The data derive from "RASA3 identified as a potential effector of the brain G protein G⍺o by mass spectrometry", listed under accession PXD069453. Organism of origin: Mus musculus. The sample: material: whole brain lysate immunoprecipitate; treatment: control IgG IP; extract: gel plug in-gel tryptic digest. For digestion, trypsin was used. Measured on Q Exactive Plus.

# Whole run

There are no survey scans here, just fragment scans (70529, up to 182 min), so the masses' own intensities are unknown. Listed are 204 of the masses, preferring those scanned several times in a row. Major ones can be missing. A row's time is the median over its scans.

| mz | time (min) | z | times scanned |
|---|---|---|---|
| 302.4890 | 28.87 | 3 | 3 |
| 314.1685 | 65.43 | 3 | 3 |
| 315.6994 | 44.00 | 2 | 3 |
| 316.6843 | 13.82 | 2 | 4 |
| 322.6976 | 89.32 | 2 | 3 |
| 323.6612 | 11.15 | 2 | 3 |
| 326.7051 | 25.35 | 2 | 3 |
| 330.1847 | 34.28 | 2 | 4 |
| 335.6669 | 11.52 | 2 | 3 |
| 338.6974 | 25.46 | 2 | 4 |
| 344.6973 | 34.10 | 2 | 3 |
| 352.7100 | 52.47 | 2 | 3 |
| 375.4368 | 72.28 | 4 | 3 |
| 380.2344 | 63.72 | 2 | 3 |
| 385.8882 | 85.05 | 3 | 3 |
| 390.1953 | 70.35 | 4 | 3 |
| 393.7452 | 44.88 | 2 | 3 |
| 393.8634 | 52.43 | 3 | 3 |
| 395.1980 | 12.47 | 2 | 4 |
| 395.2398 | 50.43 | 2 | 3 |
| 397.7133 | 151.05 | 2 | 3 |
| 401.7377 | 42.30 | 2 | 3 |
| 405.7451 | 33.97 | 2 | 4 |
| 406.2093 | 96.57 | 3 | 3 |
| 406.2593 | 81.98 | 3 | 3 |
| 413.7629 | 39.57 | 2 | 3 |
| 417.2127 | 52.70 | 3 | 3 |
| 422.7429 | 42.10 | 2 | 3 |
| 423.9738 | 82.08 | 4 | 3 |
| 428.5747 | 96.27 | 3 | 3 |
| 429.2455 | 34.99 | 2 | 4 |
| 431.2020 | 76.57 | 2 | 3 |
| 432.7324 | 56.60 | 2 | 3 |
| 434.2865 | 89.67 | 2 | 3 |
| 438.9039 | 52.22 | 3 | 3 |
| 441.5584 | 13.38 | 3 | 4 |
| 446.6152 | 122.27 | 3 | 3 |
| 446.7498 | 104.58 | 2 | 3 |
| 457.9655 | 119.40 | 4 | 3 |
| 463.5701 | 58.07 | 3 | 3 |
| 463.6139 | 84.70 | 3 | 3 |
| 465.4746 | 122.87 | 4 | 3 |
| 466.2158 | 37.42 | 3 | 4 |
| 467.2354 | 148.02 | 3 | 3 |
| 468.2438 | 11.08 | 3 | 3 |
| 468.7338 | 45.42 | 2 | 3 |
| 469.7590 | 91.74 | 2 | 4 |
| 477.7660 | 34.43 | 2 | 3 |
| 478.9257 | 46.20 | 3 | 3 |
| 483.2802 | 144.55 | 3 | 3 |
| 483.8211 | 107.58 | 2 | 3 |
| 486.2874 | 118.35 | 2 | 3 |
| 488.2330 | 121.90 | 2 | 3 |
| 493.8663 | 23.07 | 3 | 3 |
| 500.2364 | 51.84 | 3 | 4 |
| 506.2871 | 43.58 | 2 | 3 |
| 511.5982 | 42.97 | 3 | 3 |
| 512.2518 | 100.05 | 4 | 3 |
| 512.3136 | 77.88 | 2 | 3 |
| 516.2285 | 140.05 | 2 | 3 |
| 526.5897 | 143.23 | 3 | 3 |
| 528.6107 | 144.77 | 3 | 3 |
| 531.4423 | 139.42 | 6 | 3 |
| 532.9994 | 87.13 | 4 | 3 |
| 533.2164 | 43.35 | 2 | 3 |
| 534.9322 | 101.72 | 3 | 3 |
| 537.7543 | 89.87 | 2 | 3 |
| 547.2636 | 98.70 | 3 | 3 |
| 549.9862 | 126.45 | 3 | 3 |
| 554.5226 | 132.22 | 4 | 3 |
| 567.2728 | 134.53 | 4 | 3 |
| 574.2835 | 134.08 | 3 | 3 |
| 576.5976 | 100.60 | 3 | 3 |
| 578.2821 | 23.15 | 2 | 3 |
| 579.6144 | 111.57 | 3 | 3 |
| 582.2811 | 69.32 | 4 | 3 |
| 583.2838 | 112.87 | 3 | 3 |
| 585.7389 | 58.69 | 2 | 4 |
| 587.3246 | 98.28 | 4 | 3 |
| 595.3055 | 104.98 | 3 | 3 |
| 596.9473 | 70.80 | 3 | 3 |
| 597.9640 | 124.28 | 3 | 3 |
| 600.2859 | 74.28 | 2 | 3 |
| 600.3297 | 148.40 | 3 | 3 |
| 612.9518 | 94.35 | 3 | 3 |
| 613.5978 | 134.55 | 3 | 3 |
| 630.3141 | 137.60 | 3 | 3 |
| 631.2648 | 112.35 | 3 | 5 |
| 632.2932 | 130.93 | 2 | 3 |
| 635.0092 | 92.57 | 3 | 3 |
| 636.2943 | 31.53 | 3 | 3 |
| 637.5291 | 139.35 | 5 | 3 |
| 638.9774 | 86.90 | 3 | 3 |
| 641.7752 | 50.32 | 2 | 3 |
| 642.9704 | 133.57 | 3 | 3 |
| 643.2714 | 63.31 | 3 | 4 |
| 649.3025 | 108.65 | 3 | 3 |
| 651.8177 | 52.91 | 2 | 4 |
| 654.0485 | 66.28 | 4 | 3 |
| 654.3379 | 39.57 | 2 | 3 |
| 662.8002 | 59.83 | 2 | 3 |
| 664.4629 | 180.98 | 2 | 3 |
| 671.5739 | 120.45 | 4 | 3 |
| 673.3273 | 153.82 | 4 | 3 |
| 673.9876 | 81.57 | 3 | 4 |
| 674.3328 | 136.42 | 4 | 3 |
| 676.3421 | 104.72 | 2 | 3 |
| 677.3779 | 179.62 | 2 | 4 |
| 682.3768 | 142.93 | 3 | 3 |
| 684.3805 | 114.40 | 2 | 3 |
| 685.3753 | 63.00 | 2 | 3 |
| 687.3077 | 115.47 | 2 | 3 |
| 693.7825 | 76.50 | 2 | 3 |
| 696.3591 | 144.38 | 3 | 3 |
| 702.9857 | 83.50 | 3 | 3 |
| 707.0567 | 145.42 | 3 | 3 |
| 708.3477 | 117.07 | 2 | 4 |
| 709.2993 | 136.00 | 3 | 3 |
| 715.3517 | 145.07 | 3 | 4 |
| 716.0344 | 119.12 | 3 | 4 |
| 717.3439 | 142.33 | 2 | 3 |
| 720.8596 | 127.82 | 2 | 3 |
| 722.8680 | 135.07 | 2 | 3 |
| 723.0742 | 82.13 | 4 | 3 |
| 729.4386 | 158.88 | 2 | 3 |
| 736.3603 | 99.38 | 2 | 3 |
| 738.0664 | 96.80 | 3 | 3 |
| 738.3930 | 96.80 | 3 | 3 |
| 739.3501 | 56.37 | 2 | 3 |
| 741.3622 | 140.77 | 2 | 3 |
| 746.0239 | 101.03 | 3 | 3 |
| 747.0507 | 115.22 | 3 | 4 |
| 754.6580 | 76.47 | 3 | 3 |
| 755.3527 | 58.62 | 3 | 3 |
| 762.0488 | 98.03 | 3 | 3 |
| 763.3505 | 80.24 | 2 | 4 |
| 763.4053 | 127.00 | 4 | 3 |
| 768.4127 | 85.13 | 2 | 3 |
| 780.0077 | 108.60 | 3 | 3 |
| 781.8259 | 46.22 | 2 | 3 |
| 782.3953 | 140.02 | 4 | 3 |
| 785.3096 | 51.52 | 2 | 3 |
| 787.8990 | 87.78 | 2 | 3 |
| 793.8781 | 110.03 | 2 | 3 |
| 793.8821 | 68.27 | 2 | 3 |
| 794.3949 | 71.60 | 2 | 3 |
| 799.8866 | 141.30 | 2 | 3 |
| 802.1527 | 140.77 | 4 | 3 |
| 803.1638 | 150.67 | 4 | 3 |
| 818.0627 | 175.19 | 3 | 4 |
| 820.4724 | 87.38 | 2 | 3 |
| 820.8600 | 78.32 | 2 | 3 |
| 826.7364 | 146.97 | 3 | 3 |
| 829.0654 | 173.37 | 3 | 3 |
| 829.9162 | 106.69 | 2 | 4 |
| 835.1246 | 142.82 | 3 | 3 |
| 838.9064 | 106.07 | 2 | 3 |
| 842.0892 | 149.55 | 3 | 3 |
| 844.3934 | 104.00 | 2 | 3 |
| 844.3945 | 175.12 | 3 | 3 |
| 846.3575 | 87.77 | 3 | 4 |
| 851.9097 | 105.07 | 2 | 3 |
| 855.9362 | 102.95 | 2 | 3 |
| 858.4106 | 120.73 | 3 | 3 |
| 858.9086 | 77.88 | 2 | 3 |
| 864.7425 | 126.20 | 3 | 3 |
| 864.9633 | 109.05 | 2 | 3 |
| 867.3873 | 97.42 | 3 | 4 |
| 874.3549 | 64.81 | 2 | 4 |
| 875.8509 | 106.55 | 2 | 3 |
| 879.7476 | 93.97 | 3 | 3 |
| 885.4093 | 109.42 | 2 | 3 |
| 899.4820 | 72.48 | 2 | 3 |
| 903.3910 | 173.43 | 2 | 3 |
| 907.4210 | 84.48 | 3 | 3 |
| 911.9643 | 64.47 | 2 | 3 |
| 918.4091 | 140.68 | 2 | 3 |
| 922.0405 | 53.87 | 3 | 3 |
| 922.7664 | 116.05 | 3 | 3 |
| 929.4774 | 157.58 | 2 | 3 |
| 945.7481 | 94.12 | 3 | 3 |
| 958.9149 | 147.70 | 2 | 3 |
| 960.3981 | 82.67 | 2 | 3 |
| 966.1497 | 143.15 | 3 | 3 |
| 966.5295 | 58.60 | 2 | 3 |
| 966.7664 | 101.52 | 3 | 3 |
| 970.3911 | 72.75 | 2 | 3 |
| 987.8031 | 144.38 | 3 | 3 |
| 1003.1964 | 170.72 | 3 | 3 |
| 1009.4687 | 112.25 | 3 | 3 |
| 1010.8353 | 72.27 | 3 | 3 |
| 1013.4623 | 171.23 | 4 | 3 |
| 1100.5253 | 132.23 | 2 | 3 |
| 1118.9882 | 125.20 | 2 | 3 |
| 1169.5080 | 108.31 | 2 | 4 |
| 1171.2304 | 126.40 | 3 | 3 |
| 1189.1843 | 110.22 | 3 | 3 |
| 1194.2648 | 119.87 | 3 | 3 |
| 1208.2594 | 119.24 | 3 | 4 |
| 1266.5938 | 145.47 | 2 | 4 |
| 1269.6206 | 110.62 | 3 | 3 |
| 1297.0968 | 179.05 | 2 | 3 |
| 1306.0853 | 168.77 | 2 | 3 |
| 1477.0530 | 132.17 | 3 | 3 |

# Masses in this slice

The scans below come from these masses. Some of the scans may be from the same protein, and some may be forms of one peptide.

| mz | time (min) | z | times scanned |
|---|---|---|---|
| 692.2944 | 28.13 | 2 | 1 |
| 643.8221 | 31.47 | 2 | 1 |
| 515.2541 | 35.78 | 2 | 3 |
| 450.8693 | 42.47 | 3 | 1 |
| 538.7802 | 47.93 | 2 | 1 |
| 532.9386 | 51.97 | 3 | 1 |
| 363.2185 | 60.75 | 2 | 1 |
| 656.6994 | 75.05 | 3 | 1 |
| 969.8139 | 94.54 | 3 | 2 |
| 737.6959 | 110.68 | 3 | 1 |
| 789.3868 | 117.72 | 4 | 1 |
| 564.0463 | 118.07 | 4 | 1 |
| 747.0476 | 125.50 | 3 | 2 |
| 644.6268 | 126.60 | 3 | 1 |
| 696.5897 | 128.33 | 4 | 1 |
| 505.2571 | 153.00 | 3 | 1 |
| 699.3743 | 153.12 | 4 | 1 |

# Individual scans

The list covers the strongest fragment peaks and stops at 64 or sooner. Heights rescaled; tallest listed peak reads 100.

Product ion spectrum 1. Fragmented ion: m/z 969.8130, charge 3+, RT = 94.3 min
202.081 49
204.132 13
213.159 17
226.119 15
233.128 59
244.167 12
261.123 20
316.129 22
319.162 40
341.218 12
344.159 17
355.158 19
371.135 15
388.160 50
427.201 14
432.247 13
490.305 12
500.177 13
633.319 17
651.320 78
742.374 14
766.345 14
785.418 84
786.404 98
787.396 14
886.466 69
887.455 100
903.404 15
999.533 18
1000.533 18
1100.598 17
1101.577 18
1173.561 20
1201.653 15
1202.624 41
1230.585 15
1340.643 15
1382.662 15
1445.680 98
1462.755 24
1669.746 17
Annotation: 204.132: y2, 213.159: b2, 226.119: int(PQ), 233.128: int(PY-CO), 261.123: int(PY), 319.162: y3, 341.218: b3, 344.159: int(AGTN), 355.158: int(PQE), 432.247: y4, 742.374: b6, 786.404: y7, 887.455: y8, 1000.533: y9, 1101.577: y10, 1173.561: b10, 1202.624: y11, 1230.585: b11, 1445.680: b13, 1462.755: y13
Best candidate: IVQTYHVNM[+15.9949]AGTNPYTTITPQEIN[+0.9840]GK
Probability: 98%
Source protein: Alpha-actinin-1 (Actn1, Q7TPR4)

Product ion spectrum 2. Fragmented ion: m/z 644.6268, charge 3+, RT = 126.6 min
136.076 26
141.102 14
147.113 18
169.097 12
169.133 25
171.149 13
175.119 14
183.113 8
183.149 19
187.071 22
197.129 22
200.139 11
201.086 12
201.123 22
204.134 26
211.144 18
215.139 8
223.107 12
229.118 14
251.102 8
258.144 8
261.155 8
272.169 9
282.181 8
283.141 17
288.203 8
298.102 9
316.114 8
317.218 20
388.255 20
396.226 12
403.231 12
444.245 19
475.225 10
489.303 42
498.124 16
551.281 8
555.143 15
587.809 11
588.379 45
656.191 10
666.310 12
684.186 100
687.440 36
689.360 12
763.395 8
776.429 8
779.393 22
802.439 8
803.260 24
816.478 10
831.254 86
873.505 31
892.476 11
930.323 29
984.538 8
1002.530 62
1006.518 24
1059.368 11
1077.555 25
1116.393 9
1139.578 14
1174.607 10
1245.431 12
Annotation: 147.113: y1, 183.113: int(VT-H2O), 187.071: int(GE), 201.123: int(VT), 204.134: y2, 229.118: int(VE), 298.102: int(EGE-H2O), 316.114: int(EGE), 317.218: y3, 388.255: y4, 489.303: y5, 498.124: b4, 555.143: b5, 656.191: a6, 684.186: b6, 687.440: y7, 689.360: y13++, 803.260: a7, 816.478: y8, 831.254: b7, 873.505: y9, 930.323: b8, 984.538: y10-H2O, 1059.368: b9, 1116.393: b10, 1245.431: b11
Best candidate: C[+39.9949]HGC[+57.0215]GEFVEGEVVTALGK
Probability: 70%
Source protein: Actin-binding LIM protein 1 (Ablim1, Q8K4G5), if the peptide is right

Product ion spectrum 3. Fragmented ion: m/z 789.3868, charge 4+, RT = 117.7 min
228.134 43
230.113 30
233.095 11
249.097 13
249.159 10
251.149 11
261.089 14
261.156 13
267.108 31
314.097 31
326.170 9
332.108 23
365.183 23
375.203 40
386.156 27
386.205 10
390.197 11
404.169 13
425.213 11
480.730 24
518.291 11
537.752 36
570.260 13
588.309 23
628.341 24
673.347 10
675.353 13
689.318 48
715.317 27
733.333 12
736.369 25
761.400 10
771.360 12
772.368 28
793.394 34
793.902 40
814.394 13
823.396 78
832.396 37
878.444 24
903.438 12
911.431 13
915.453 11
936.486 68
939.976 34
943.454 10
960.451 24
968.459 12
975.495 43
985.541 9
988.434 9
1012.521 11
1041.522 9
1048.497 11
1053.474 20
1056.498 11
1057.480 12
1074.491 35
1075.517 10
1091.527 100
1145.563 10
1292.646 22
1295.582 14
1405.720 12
Annotation: 228.134: int(VQ), 249.097: b2-H2O, 251.149: int(HL), 261.156: y2, 267.108: b2, 386.156: b3-H2O, 390.197: y3, 404.169: b3, 480.730: b8++, 518.291: y4, 537.752: b9++, 715.317: b6-H2O, 733.333: b6, 736.369: y6, 814.394: b7-H2O, 823.396: y7, 832.396: b7, 936.486: y8, 939.976: y16++, 960.451: b8, 975.495: y17++, 1056.498: b9-H2O, 1057.480: b9-NH3, 1074.491: b9, 1292.646: y11, 1405.720: y12
Best candidate: EHHLSEVQNMASEEKLEQVLSSMKENK
Probability: 99%
Source protein: Isocitrate dehydrogenase [NAD] subunit, mitochondrial (Idh3b, Q91VA7)

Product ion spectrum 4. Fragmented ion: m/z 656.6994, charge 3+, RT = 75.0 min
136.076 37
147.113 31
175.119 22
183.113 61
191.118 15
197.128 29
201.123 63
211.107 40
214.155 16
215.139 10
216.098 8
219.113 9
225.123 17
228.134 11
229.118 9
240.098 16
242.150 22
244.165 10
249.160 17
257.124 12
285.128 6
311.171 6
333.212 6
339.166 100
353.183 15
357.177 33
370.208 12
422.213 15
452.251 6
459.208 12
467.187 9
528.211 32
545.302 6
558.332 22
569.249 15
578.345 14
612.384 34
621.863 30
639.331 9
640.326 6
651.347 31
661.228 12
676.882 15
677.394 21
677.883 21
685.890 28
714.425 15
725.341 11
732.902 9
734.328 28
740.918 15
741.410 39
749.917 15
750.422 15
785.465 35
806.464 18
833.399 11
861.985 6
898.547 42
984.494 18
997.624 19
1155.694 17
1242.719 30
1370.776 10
Annotation: 147.113: y1, 201.123: a2, 211.107: b2-H2O, 214.155: int(QL-CO), 216.098: int(QS), 228.134: int(VQ), 229.118: b2, 242.150: int(QL), 257.124: int(QQ), 333.212: y3, 339.166: b3-H2O, 357.177: b3, 370.208: int(QLQ), 452.251: b4-H2O, 578.345: y12++, 621.863: y13++, 676.882: y14-H2O++, 685.890: y14++, 714.425: y7, 740.918: y15-H2O++, 741.410: y15-NH3++, 749.917: y15++, 750.422: y15++ isotope, 785.465: y8, 806.464: y16++, 861.985: y17-NH3++, 898.547: y9, 997.624: y10, 1155.694: y12, 1242.719: y13, 1370.776: y14
Best candidate: EVQLQQSGTVLARPGASVK
Probability: 99%
Source protein: Immunoglobulin heavy variable V1-5 (Ighv1-5, A0A0A6YWG2)

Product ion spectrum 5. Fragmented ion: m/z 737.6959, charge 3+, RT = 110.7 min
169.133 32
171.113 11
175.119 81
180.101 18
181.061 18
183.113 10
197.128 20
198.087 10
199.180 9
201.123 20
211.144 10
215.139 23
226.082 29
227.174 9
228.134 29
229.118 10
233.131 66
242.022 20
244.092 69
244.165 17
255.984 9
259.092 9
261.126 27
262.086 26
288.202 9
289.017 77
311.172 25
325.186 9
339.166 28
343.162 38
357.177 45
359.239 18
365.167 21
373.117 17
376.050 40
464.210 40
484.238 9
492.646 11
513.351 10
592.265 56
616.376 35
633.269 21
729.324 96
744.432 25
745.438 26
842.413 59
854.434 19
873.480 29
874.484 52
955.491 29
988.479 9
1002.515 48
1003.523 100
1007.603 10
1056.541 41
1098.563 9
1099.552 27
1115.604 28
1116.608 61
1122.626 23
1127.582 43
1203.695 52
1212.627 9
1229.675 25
Annotation: none
Best candidate: unassigned

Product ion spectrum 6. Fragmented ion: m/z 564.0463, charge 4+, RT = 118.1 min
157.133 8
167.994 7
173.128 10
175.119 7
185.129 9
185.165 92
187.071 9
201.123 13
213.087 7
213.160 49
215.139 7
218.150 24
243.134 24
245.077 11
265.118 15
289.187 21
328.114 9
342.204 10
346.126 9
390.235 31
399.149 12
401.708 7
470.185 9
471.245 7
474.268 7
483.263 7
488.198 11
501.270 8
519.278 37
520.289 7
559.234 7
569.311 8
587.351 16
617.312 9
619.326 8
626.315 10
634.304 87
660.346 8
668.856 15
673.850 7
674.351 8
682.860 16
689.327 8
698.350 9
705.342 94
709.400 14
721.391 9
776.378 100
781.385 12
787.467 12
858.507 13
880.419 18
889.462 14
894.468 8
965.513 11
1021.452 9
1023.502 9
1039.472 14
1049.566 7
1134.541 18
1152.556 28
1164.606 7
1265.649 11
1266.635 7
Annotation: 157.133: int(LA-CO), 185.129: int(LA), 185.165: a2, 187.071: int(AD), 201.123: y2-NH3, 213.160: b2, 215.139: int(LE-CO), 218.150: y2, 243.134: int(LE), 245.077: int(ED), 289.187: y3, 328.114: int(DET-H2O), 342.204: b3, 346.126: int(DET), 390.235: y4, 471.245: b4, 501.270: y5-H2O, 519.278: y5, 617.312: b11-H2O++, 626.315: b11++, 634.304: y6, 673.850: b12-H2O++, 674.351: b12-H2O++ isotope, 682.860: b12++, 705.342: y7, 721.391: b6, 776.378: y8, 889.462: y9, 1049.566: b9
Best candidate: VLEELHKAEDSLLAADETAAK
Probability: 99%
Source protein: Tropomyosin 1, alpha (Tpm1, F8WID5)

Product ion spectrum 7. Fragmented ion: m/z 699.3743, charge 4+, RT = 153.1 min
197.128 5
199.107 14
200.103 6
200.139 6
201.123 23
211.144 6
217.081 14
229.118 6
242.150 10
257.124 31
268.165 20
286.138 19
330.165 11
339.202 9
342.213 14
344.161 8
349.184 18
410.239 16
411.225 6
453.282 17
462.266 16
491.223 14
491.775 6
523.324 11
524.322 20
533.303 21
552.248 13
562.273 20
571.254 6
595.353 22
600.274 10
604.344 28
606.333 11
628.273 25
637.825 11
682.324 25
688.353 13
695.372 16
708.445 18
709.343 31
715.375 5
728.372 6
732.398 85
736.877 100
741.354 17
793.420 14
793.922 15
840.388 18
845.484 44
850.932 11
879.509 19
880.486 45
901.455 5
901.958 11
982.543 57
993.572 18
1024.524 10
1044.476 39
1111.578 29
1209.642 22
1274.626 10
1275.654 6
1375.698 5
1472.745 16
Annotation: 199.107: int(PT), 200.103: int(QA), 201.123: int(LS), 211.144: int(LP), 217.081: int(TD), 229.118: int(DL), 242.150: int(IQ), 268.165: int(PAV), 286.138: int(LGD), 330.165: int(DLT), 339.202: int(PAVA), 349.184: y3, 410.239: int(PAVAA), 453.282: b5, 462.266: y4, 491.775: y9++, 523.324: int(PAVAAL), 524.322: b6, 533.303: y5, 595.353: b7, 604.344: y6, 628.273: int(PTYEH), 637.825: y11++, 688.353: y12++, 708.445: b8, 715.375: y7-NH3, 728.372: y13-NH3++, 732.398: y7, 736.877: y13++, 741.354: int(PTYEHI), 793.420: y14++, 793.922: y14++ isotope, 845.484: y8, 850.932: y15++, 880.486: b10, 901.455: y16++, 901.958: y16++ isotope, 982.543: y9, 993.572: b11, 1111.578: y10, 1209.642: b13, 1375.698: y12, 1472.745: y13
Best candidate: GKPAVAALGDLTDLPTYEHIQAALSSR
Probability: 99%
Source protein: Mitochondrial-processing peptidase subunit alpha (Pmpca, Q9DC61)

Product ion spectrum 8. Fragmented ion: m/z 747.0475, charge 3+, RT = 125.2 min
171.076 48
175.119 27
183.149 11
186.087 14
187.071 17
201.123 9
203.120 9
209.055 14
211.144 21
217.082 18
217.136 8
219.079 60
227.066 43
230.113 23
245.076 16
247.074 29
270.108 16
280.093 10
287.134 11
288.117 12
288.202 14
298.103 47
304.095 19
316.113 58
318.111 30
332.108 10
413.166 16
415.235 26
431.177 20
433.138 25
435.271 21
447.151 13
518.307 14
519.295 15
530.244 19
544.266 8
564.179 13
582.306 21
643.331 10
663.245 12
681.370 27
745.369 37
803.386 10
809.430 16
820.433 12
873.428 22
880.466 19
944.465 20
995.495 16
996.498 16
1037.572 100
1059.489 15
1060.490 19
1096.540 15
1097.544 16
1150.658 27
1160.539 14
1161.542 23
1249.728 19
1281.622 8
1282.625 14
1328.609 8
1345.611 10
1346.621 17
Annotation: none
Best candidate: none found
Part of the spectrum fits: DMGEMVTQGQTDAQYM[+15.9949]FLR/3 at m/z 746.33, with 175.119: y1, 247.074: b2, 288.202: y2, 304.095: b3, 433.138: b4, 435.271: y3, 564.179: b5, 582.306: y4, 663.245: b6, 745.369: y5, 873.428: y6, 944.465: y7, 1059.489: y8, 1160.539: y9

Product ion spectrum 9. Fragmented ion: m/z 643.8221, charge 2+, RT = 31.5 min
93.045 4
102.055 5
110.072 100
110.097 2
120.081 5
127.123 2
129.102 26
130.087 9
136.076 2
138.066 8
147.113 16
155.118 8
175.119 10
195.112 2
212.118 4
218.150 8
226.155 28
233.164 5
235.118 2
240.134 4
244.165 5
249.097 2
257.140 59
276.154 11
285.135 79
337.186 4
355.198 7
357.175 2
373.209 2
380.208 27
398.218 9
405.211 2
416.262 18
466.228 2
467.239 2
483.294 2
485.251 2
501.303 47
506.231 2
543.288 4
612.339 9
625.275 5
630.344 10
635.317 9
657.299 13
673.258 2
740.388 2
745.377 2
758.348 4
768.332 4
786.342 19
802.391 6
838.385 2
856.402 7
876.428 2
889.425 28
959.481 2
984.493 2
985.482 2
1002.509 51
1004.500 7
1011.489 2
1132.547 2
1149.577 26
Annotation: 102.055: Imm-E, 110.072: Imm-H, 120.081: Imm-F, 129.102: y1-H2O, 130.087: y1-NH3, 147.113: y1, 226.155: int(PK), 257.140: a2, 276.154: y2, 285.135: b2, 337.186: int(EPK-H2O), 355.198: int(EPK), 380.208: b3-H2O, 398.218: b3, 405.211: int(FISG), 467.239: b4-H2O, 483.294: y4-H2O, 485.251: b4, 501.303: y4, 612.339: y5-H2O, 630.344: y5, 657.299: b6, 745.377: y6, 758.348: a7, 768.332: b7-H2O, 786.342: b7, 802.391: y7, 889.425: y8, 984.493: y9-H2O, 985.482: y9-NH3, 1002.509: y9, 1011.489: b9, 1132.547: y10-NH3, 1149.577: y10
Best candidate: HFISGDEPKEK
Probability: 99%
Source protein: 2',3'-cyclic-nucleotide 3'-phosphodiesterase (Cnp, P16330)

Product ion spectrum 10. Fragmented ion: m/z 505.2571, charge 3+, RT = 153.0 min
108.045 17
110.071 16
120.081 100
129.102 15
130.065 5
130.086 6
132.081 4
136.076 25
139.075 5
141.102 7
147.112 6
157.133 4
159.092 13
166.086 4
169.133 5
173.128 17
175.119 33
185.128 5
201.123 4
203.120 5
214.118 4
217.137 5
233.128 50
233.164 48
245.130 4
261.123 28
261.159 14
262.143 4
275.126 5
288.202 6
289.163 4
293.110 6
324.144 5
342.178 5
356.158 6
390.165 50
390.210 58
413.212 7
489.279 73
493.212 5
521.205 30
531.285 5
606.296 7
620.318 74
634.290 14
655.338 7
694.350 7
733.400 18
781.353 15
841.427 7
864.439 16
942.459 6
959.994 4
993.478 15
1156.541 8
Annotation: 120.081: Imm-F, 136.076: Imm-Y, 173.128: int(VT-CO), 175.119: y1, 201.123: int(VT), 233.128: int(PY-CO), 233.164: a2, 245.130: int(FP), 261.123: int(PY), 261.159: b2, 289.163: y2, 293.110: int(YE), 390.165: int(PYE), 390.210: y3, 489.279: y4, 521.205: int(PYEM), 620.318: y5, 634.290: int(PYEML), 733.400: y6, 781.353: b6, 864.439: y7, 993.478: y8, 1156.541: y9
Best candidate: IFPYEMLMVTNR
Probability: 99%
Source protein: Actin-binding LIM protein 1 (Ablim1, Q8K4G5)

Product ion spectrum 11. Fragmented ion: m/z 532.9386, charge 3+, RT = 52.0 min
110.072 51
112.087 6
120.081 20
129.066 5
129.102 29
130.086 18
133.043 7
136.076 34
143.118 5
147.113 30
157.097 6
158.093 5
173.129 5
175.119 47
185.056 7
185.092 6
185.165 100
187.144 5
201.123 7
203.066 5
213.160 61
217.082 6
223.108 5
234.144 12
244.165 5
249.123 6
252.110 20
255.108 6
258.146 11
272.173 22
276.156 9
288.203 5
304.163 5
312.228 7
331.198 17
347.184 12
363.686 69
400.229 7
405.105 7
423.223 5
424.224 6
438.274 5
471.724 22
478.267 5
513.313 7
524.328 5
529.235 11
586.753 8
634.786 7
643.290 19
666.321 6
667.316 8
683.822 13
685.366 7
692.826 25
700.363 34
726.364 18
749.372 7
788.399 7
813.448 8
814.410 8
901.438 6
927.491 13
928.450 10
Annotation: 110.072: Imm-H, 112.087: Imm-R-NH3, 158.093: y1-NH3, 175.119: y1, 185.165: a2, 213.160: b2, 217.082: int(DT), 304.163: y2, 312.228: b3, 363.686: y5++, 471.724: y7++, 529.235: y8++, 586.753: y9++, 634.786: y10-NH3++, 643.290: y10++, 683.822: y11-H2O++, 692.826: y11++, 726.364: y5, 749.372: y12++
Best candidate: VLVLDDTN[+0.9840]HERER
Probability: 98%
Source protein: 2',3'-cyclic-nucleotide 3'-phosphodiesterase (Cnp, P16330)

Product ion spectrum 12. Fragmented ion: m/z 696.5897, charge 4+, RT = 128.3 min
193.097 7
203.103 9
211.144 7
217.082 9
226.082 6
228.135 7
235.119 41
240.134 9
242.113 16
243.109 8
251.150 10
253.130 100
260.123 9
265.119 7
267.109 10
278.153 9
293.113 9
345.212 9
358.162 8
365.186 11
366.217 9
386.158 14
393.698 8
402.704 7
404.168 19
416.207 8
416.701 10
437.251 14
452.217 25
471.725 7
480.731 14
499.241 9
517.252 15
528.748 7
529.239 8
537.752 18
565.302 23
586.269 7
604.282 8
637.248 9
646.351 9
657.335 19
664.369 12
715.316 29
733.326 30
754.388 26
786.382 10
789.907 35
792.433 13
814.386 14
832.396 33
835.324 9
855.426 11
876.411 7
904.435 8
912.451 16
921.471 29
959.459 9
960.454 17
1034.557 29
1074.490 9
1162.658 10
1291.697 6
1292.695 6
Compared with scan 3, this peptide measures about 371.19 Da lighter. Recurring here: scan 3's b2, b3, b6, b7, b8, b8++, b9 and b9++. Shifted by that mass, divided by the ion's charge: scan 3's y6 to 365.186 (y3 here), y7 to 452.217 (y4 here), y8 to 565.302 (y5 here), y11 to 921.471 (y8 here), y16++ to 754.388 (y13++ here).
Annotation: 217.082: int(SE), 228.135: int(VQ), 243.109: int(QN), 251.150: int(HL), 267.109: b2, 278.153: y2, 358.162: b6-H2O++, 365.186: y3, 386.158: b3-H2O, 404.168: b3, 416.701: b7++, 452.217: y4, 471.725: b8-H2O++, 480.731: b8++, 499.241: b4-H2O, 517.252: b4, 528.748: b9-H2O++, 529.239: b9-NH3++, 537.752: b9++, 565.302: y5, 586.269: b5-H2O, 604.282: b5, 646.351: y11++, 664.369: y6, 715.316: b6-H2O, 733.326: b6, 754.388: y13++, 789.907: y14++, 792.433: y7, 814.386: b7-H2O, 832.396: b7, 855.426: y15++, 912.451: y16++, 921.471: y8, 960.454: b8, 1034.557: y9, 1074.490: b9, 1162.658: y10, 1291.697: y11, 1292.695: y11 isotope
Best candidate: EHHLSEVQNMASEEKLEQVLSSMK
Probability: 99%
Source protein: Isocitrate dehydrogenase [NAD] subunit, mitochondrial (Idh3b, Q91VA7)

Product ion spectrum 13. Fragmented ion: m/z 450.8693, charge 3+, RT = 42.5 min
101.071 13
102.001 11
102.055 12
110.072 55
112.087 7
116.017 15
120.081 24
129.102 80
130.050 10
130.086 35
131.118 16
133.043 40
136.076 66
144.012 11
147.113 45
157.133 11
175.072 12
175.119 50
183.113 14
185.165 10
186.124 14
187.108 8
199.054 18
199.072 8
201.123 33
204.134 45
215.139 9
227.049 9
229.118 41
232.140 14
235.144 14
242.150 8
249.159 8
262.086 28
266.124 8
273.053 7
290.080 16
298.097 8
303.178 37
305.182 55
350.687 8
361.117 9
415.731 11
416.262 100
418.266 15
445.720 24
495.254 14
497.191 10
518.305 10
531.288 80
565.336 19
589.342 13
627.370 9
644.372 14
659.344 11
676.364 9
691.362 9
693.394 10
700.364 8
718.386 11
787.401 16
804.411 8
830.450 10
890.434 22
Annotation: 101.071: Imm-Q, 102.055: Imm-E, 110.072: Imm-H, 120.081: Imm-F, 129.102: y1-H2O, 130.086: y1-NH3, 133.043: a1, 147.113: y1, 186.124: y2-H2O, 187.108: y2-NH3, 201.123: y4-NH3++, 204.134: y2, 262.086: a2, 290.080: b2, 305.182: y3, 361.117: b3, 415.731: y7++, 418.266: y4, 497.191: int(AC[+57.0215]HQ), 565.336: y5, 676.364: y6-NH3, 693.394: y6, 830.450: y7
Best candidate: C[+57.0215]EAC[+57.0215]HQFITGK
Probability: 99%
Source protein: Actin-binding LIM protein 1 (Ablim1, Q8K4G5)

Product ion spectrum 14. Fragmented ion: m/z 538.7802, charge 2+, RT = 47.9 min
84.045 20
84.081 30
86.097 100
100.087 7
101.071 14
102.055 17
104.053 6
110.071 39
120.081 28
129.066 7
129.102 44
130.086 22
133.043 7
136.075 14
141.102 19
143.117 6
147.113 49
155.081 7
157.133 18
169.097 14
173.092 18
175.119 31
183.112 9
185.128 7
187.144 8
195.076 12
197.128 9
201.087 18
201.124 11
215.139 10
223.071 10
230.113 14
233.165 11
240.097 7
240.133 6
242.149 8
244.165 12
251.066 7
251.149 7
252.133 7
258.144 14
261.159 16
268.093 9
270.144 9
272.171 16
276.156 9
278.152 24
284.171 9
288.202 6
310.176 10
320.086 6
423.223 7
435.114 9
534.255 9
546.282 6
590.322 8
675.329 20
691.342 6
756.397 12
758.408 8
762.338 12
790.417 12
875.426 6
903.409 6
Annotation: 86.097: Imm-L/I, 104.053: Imm-M, 120.081: Imm-F, 175.119: y1, 187.144: a2, 197.128: b2-H2O, 215.139: b2, 272.171: y2, 691.342: b6
Best candidate: TIPTMFNPR
Probability: 35%
Source protein: Kelch-like protein 10 (Klhl10, Q9D5V2), if the peptide is right

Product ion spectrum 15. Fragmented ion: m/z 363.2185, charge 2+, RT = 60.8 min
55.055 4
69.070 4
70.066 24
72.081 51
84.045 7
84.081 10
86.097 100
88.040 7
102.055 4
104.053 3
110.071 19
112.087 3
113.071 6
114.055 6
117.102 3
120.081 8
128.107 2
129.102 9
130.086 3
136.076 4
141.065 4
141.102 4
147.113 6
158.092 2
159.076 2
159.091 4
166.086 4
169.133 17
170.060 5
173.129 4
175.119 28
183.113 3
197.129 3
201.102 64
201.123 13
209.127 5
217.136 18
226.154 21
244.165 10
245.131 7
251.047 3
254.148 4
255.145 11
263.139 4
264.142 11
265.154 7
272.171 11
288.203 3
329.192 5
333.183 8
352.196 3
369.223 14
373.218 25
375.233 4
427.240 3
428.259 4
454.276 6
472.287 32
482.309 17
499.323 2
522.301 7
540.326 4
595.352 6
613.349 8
Annotation: 70.066: Imm-P, 84.045: b1, 86.097: Imm-L/I, 112.087: Imm-R-NH3, 158.092: y1-NH3, 169.133: a2, 175.119: y1, 197.129: b2, 226.154: a3, 254.148: b3, 255.145: y2-NH3, 265.154: y5++, 272.171: y2, 454.276: y4-H2O, 472.287: y4
Best candidate: [+26.0157]-GLGSLPR
Probability: 65%
Not ruled out: GVSLPPR, 5%
The evidence is split between these peptides.
Source protein: Break repair meiotic recombinase recruitment factor 1 (Brme1, Q6DIA7), if the peptide is right

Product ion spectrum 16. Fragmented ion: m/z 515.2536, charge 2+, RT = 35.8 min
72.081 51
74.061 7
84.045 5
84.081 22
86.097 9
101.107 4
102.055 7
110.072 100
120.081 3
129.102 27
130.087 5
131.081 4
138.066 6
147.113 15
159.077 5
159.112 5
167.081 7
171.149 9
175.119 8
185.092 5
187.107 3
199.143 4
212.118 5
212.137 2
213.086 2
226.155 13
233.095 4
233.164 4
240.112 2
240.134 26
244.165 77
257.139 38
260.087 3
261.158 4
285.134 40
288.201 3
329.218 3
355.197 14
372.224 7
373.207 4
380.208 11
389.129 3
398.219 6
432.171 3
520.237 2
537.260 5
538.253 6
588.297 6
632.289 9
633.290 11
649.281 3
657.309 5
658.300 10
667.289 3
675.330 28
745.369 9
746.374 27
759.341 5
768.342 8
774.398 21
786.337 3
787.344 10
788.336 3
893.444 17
Compared with scan 9, this peptide measures about 257.14 Da lighter. The peaks in common include scan 9's b2, b3, b7 and y1. Shifted by that mass: scan 9's y4 to 244.165 (y2 here), y5 to 373.207 (y3 here), y8 to 632.289 (y6 here), y9 to 745.369 (y7 here).
Annotation: 84.045: Imm-E-H2O, 84.081: Imm-K-NH3, 86.097: Imm-L/I, 101.107: Imm-K, 102.055: Imm-E, 110.072: Imm-H, 120.081: Imm-F, 129.102: y1-H2O, 130.087: y1-NH3, 147.113: y1, 226.155: y2-H2O, 233.164: int(FI-CO), 244.165: y2, 257.139: a2, 260.087: int(SGD), 261.158: int(FI), 285.134: b2, 355.197: y3-H2O, 373.207: y3, 380.208: b3-H2O, 389.129: int(SGDE), 398.219: b3, 632.289: y6, 745.369: y7, 786.337: b7
Best candidate: HFISGDEPK
Probability: 99%
Source protein: 2',3'-cyclic-nucleotide 3'-phosphodiesterase (Cnp, P16330)

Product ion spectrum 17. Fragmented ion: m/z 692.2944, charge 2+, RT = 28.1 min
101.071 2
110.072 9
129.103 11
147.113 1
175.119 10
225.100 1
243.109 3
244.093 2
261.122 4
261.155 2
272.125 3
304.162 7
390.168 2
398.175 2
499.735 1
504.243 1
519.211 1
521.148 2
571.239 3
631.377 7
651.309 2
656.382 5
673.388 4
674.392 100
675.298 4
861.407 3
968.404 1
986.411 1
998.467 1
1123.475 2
Annotation: 101.071: Imm-Q, 110.072: Imm-H, 243.109: y2-H2O, 244.093: y2-NH3, 261.122: y2, 398.175: y3, 968.404: b8-H2O, 986.411: b8, 1123.475: b9
Best candidate: KSC[+57.0215]C[+57.0215]SYISHQN
Probability: 60%
Source protein: Isoform E of Rho guanine nucleotide exchange factor 7 (Arhgef7, Q9ES28-5), if the peptide is right

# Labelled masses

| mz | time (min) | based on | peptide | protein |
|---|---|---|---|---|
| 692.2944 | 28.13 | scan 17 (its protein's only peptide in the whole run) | KSC[+57.0215]C[+57.0215]SYISHQN (uncertain) | Arhgef7, if the peptide is right (rests on one peptide) |
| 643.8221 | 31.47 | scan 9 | HFISGDEPKEK | Cnp |
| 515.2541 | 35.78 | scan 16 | HFISGDEPK | Cnp |
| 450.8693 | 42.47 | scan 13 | C[+57.0215]EAC[+57.0215]HQFITGK | Ablim1 |
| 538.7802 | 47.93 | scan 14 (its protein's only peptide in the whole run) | TIPTMFNPR (only a guess) | Klhl10, if the peptide is right (rests on one peptide) |
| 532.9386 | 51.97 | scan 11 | VLVLDDTN[+0.9840]HERER | Cnp |
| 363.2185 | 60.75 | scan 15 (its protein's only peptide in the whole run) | [+26.0157]-GLGSLPR (uncertain) | Brme1, if the peptide is right (rests on one peptide) |
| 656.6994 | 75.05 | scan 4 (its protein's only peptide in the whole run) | EVQLQQSGTVLARPGASVK | Ighv1-5 (rests on one peptide) |
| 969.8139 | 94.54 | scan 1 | IVQTYHVNM[+15.9949]AGTNPYTTITPQEIN[+0.9840]GK | Actn1 |
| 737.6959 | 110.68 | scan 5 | unassigned | - |
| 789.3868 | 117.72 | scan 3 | EHHLSEVQNMASEEKLEQVLSSMKENK | Idh3b |
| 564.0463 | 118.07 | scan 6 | VLEELHKAEDSLLAADETAAK | Tpm1 |
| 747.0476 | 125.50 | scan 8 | unassigned | - |
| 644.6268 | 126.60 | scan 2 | C[+39.9949]HGC[+57.0215]GEFVEGEVVTALGK (uncertain) | Ablim1, if the peptide is right |
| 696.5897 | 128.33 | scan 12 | EHHLSEVQNMASEEKLEQVLSSMK | Idh3b |
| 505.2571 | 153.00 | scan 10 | IFPYEMLMVTNR | Ablim1 |
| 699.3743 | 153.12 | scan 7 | GKPAVAALGDLTDLPTYEHIQAALSSR | Pmpca |

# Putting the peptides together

- Scans 3 and 12: 2 peptides of Isocitrate dehydrogenase [NAD] subunit, mitochondrial (Idh3b, Q91VA7). These scans cover residues 81-107 of its 384 residues.
- Scans 9, 11 and 16: 3 peptides of 2',3'-cyclic-nucleotide 3'-phosphodiesterase (Cnp, P16330). These scans cover residues 117-129 and 224-234 of its 420 residues.
- Scans 10 and 13: 2 peptides of Actin-binding LIM protein 1 (Ablim1, Q8K4G5). These scans cover residues 285-295 and 798-809 of its 861 residues. Scan 2 may belong here too.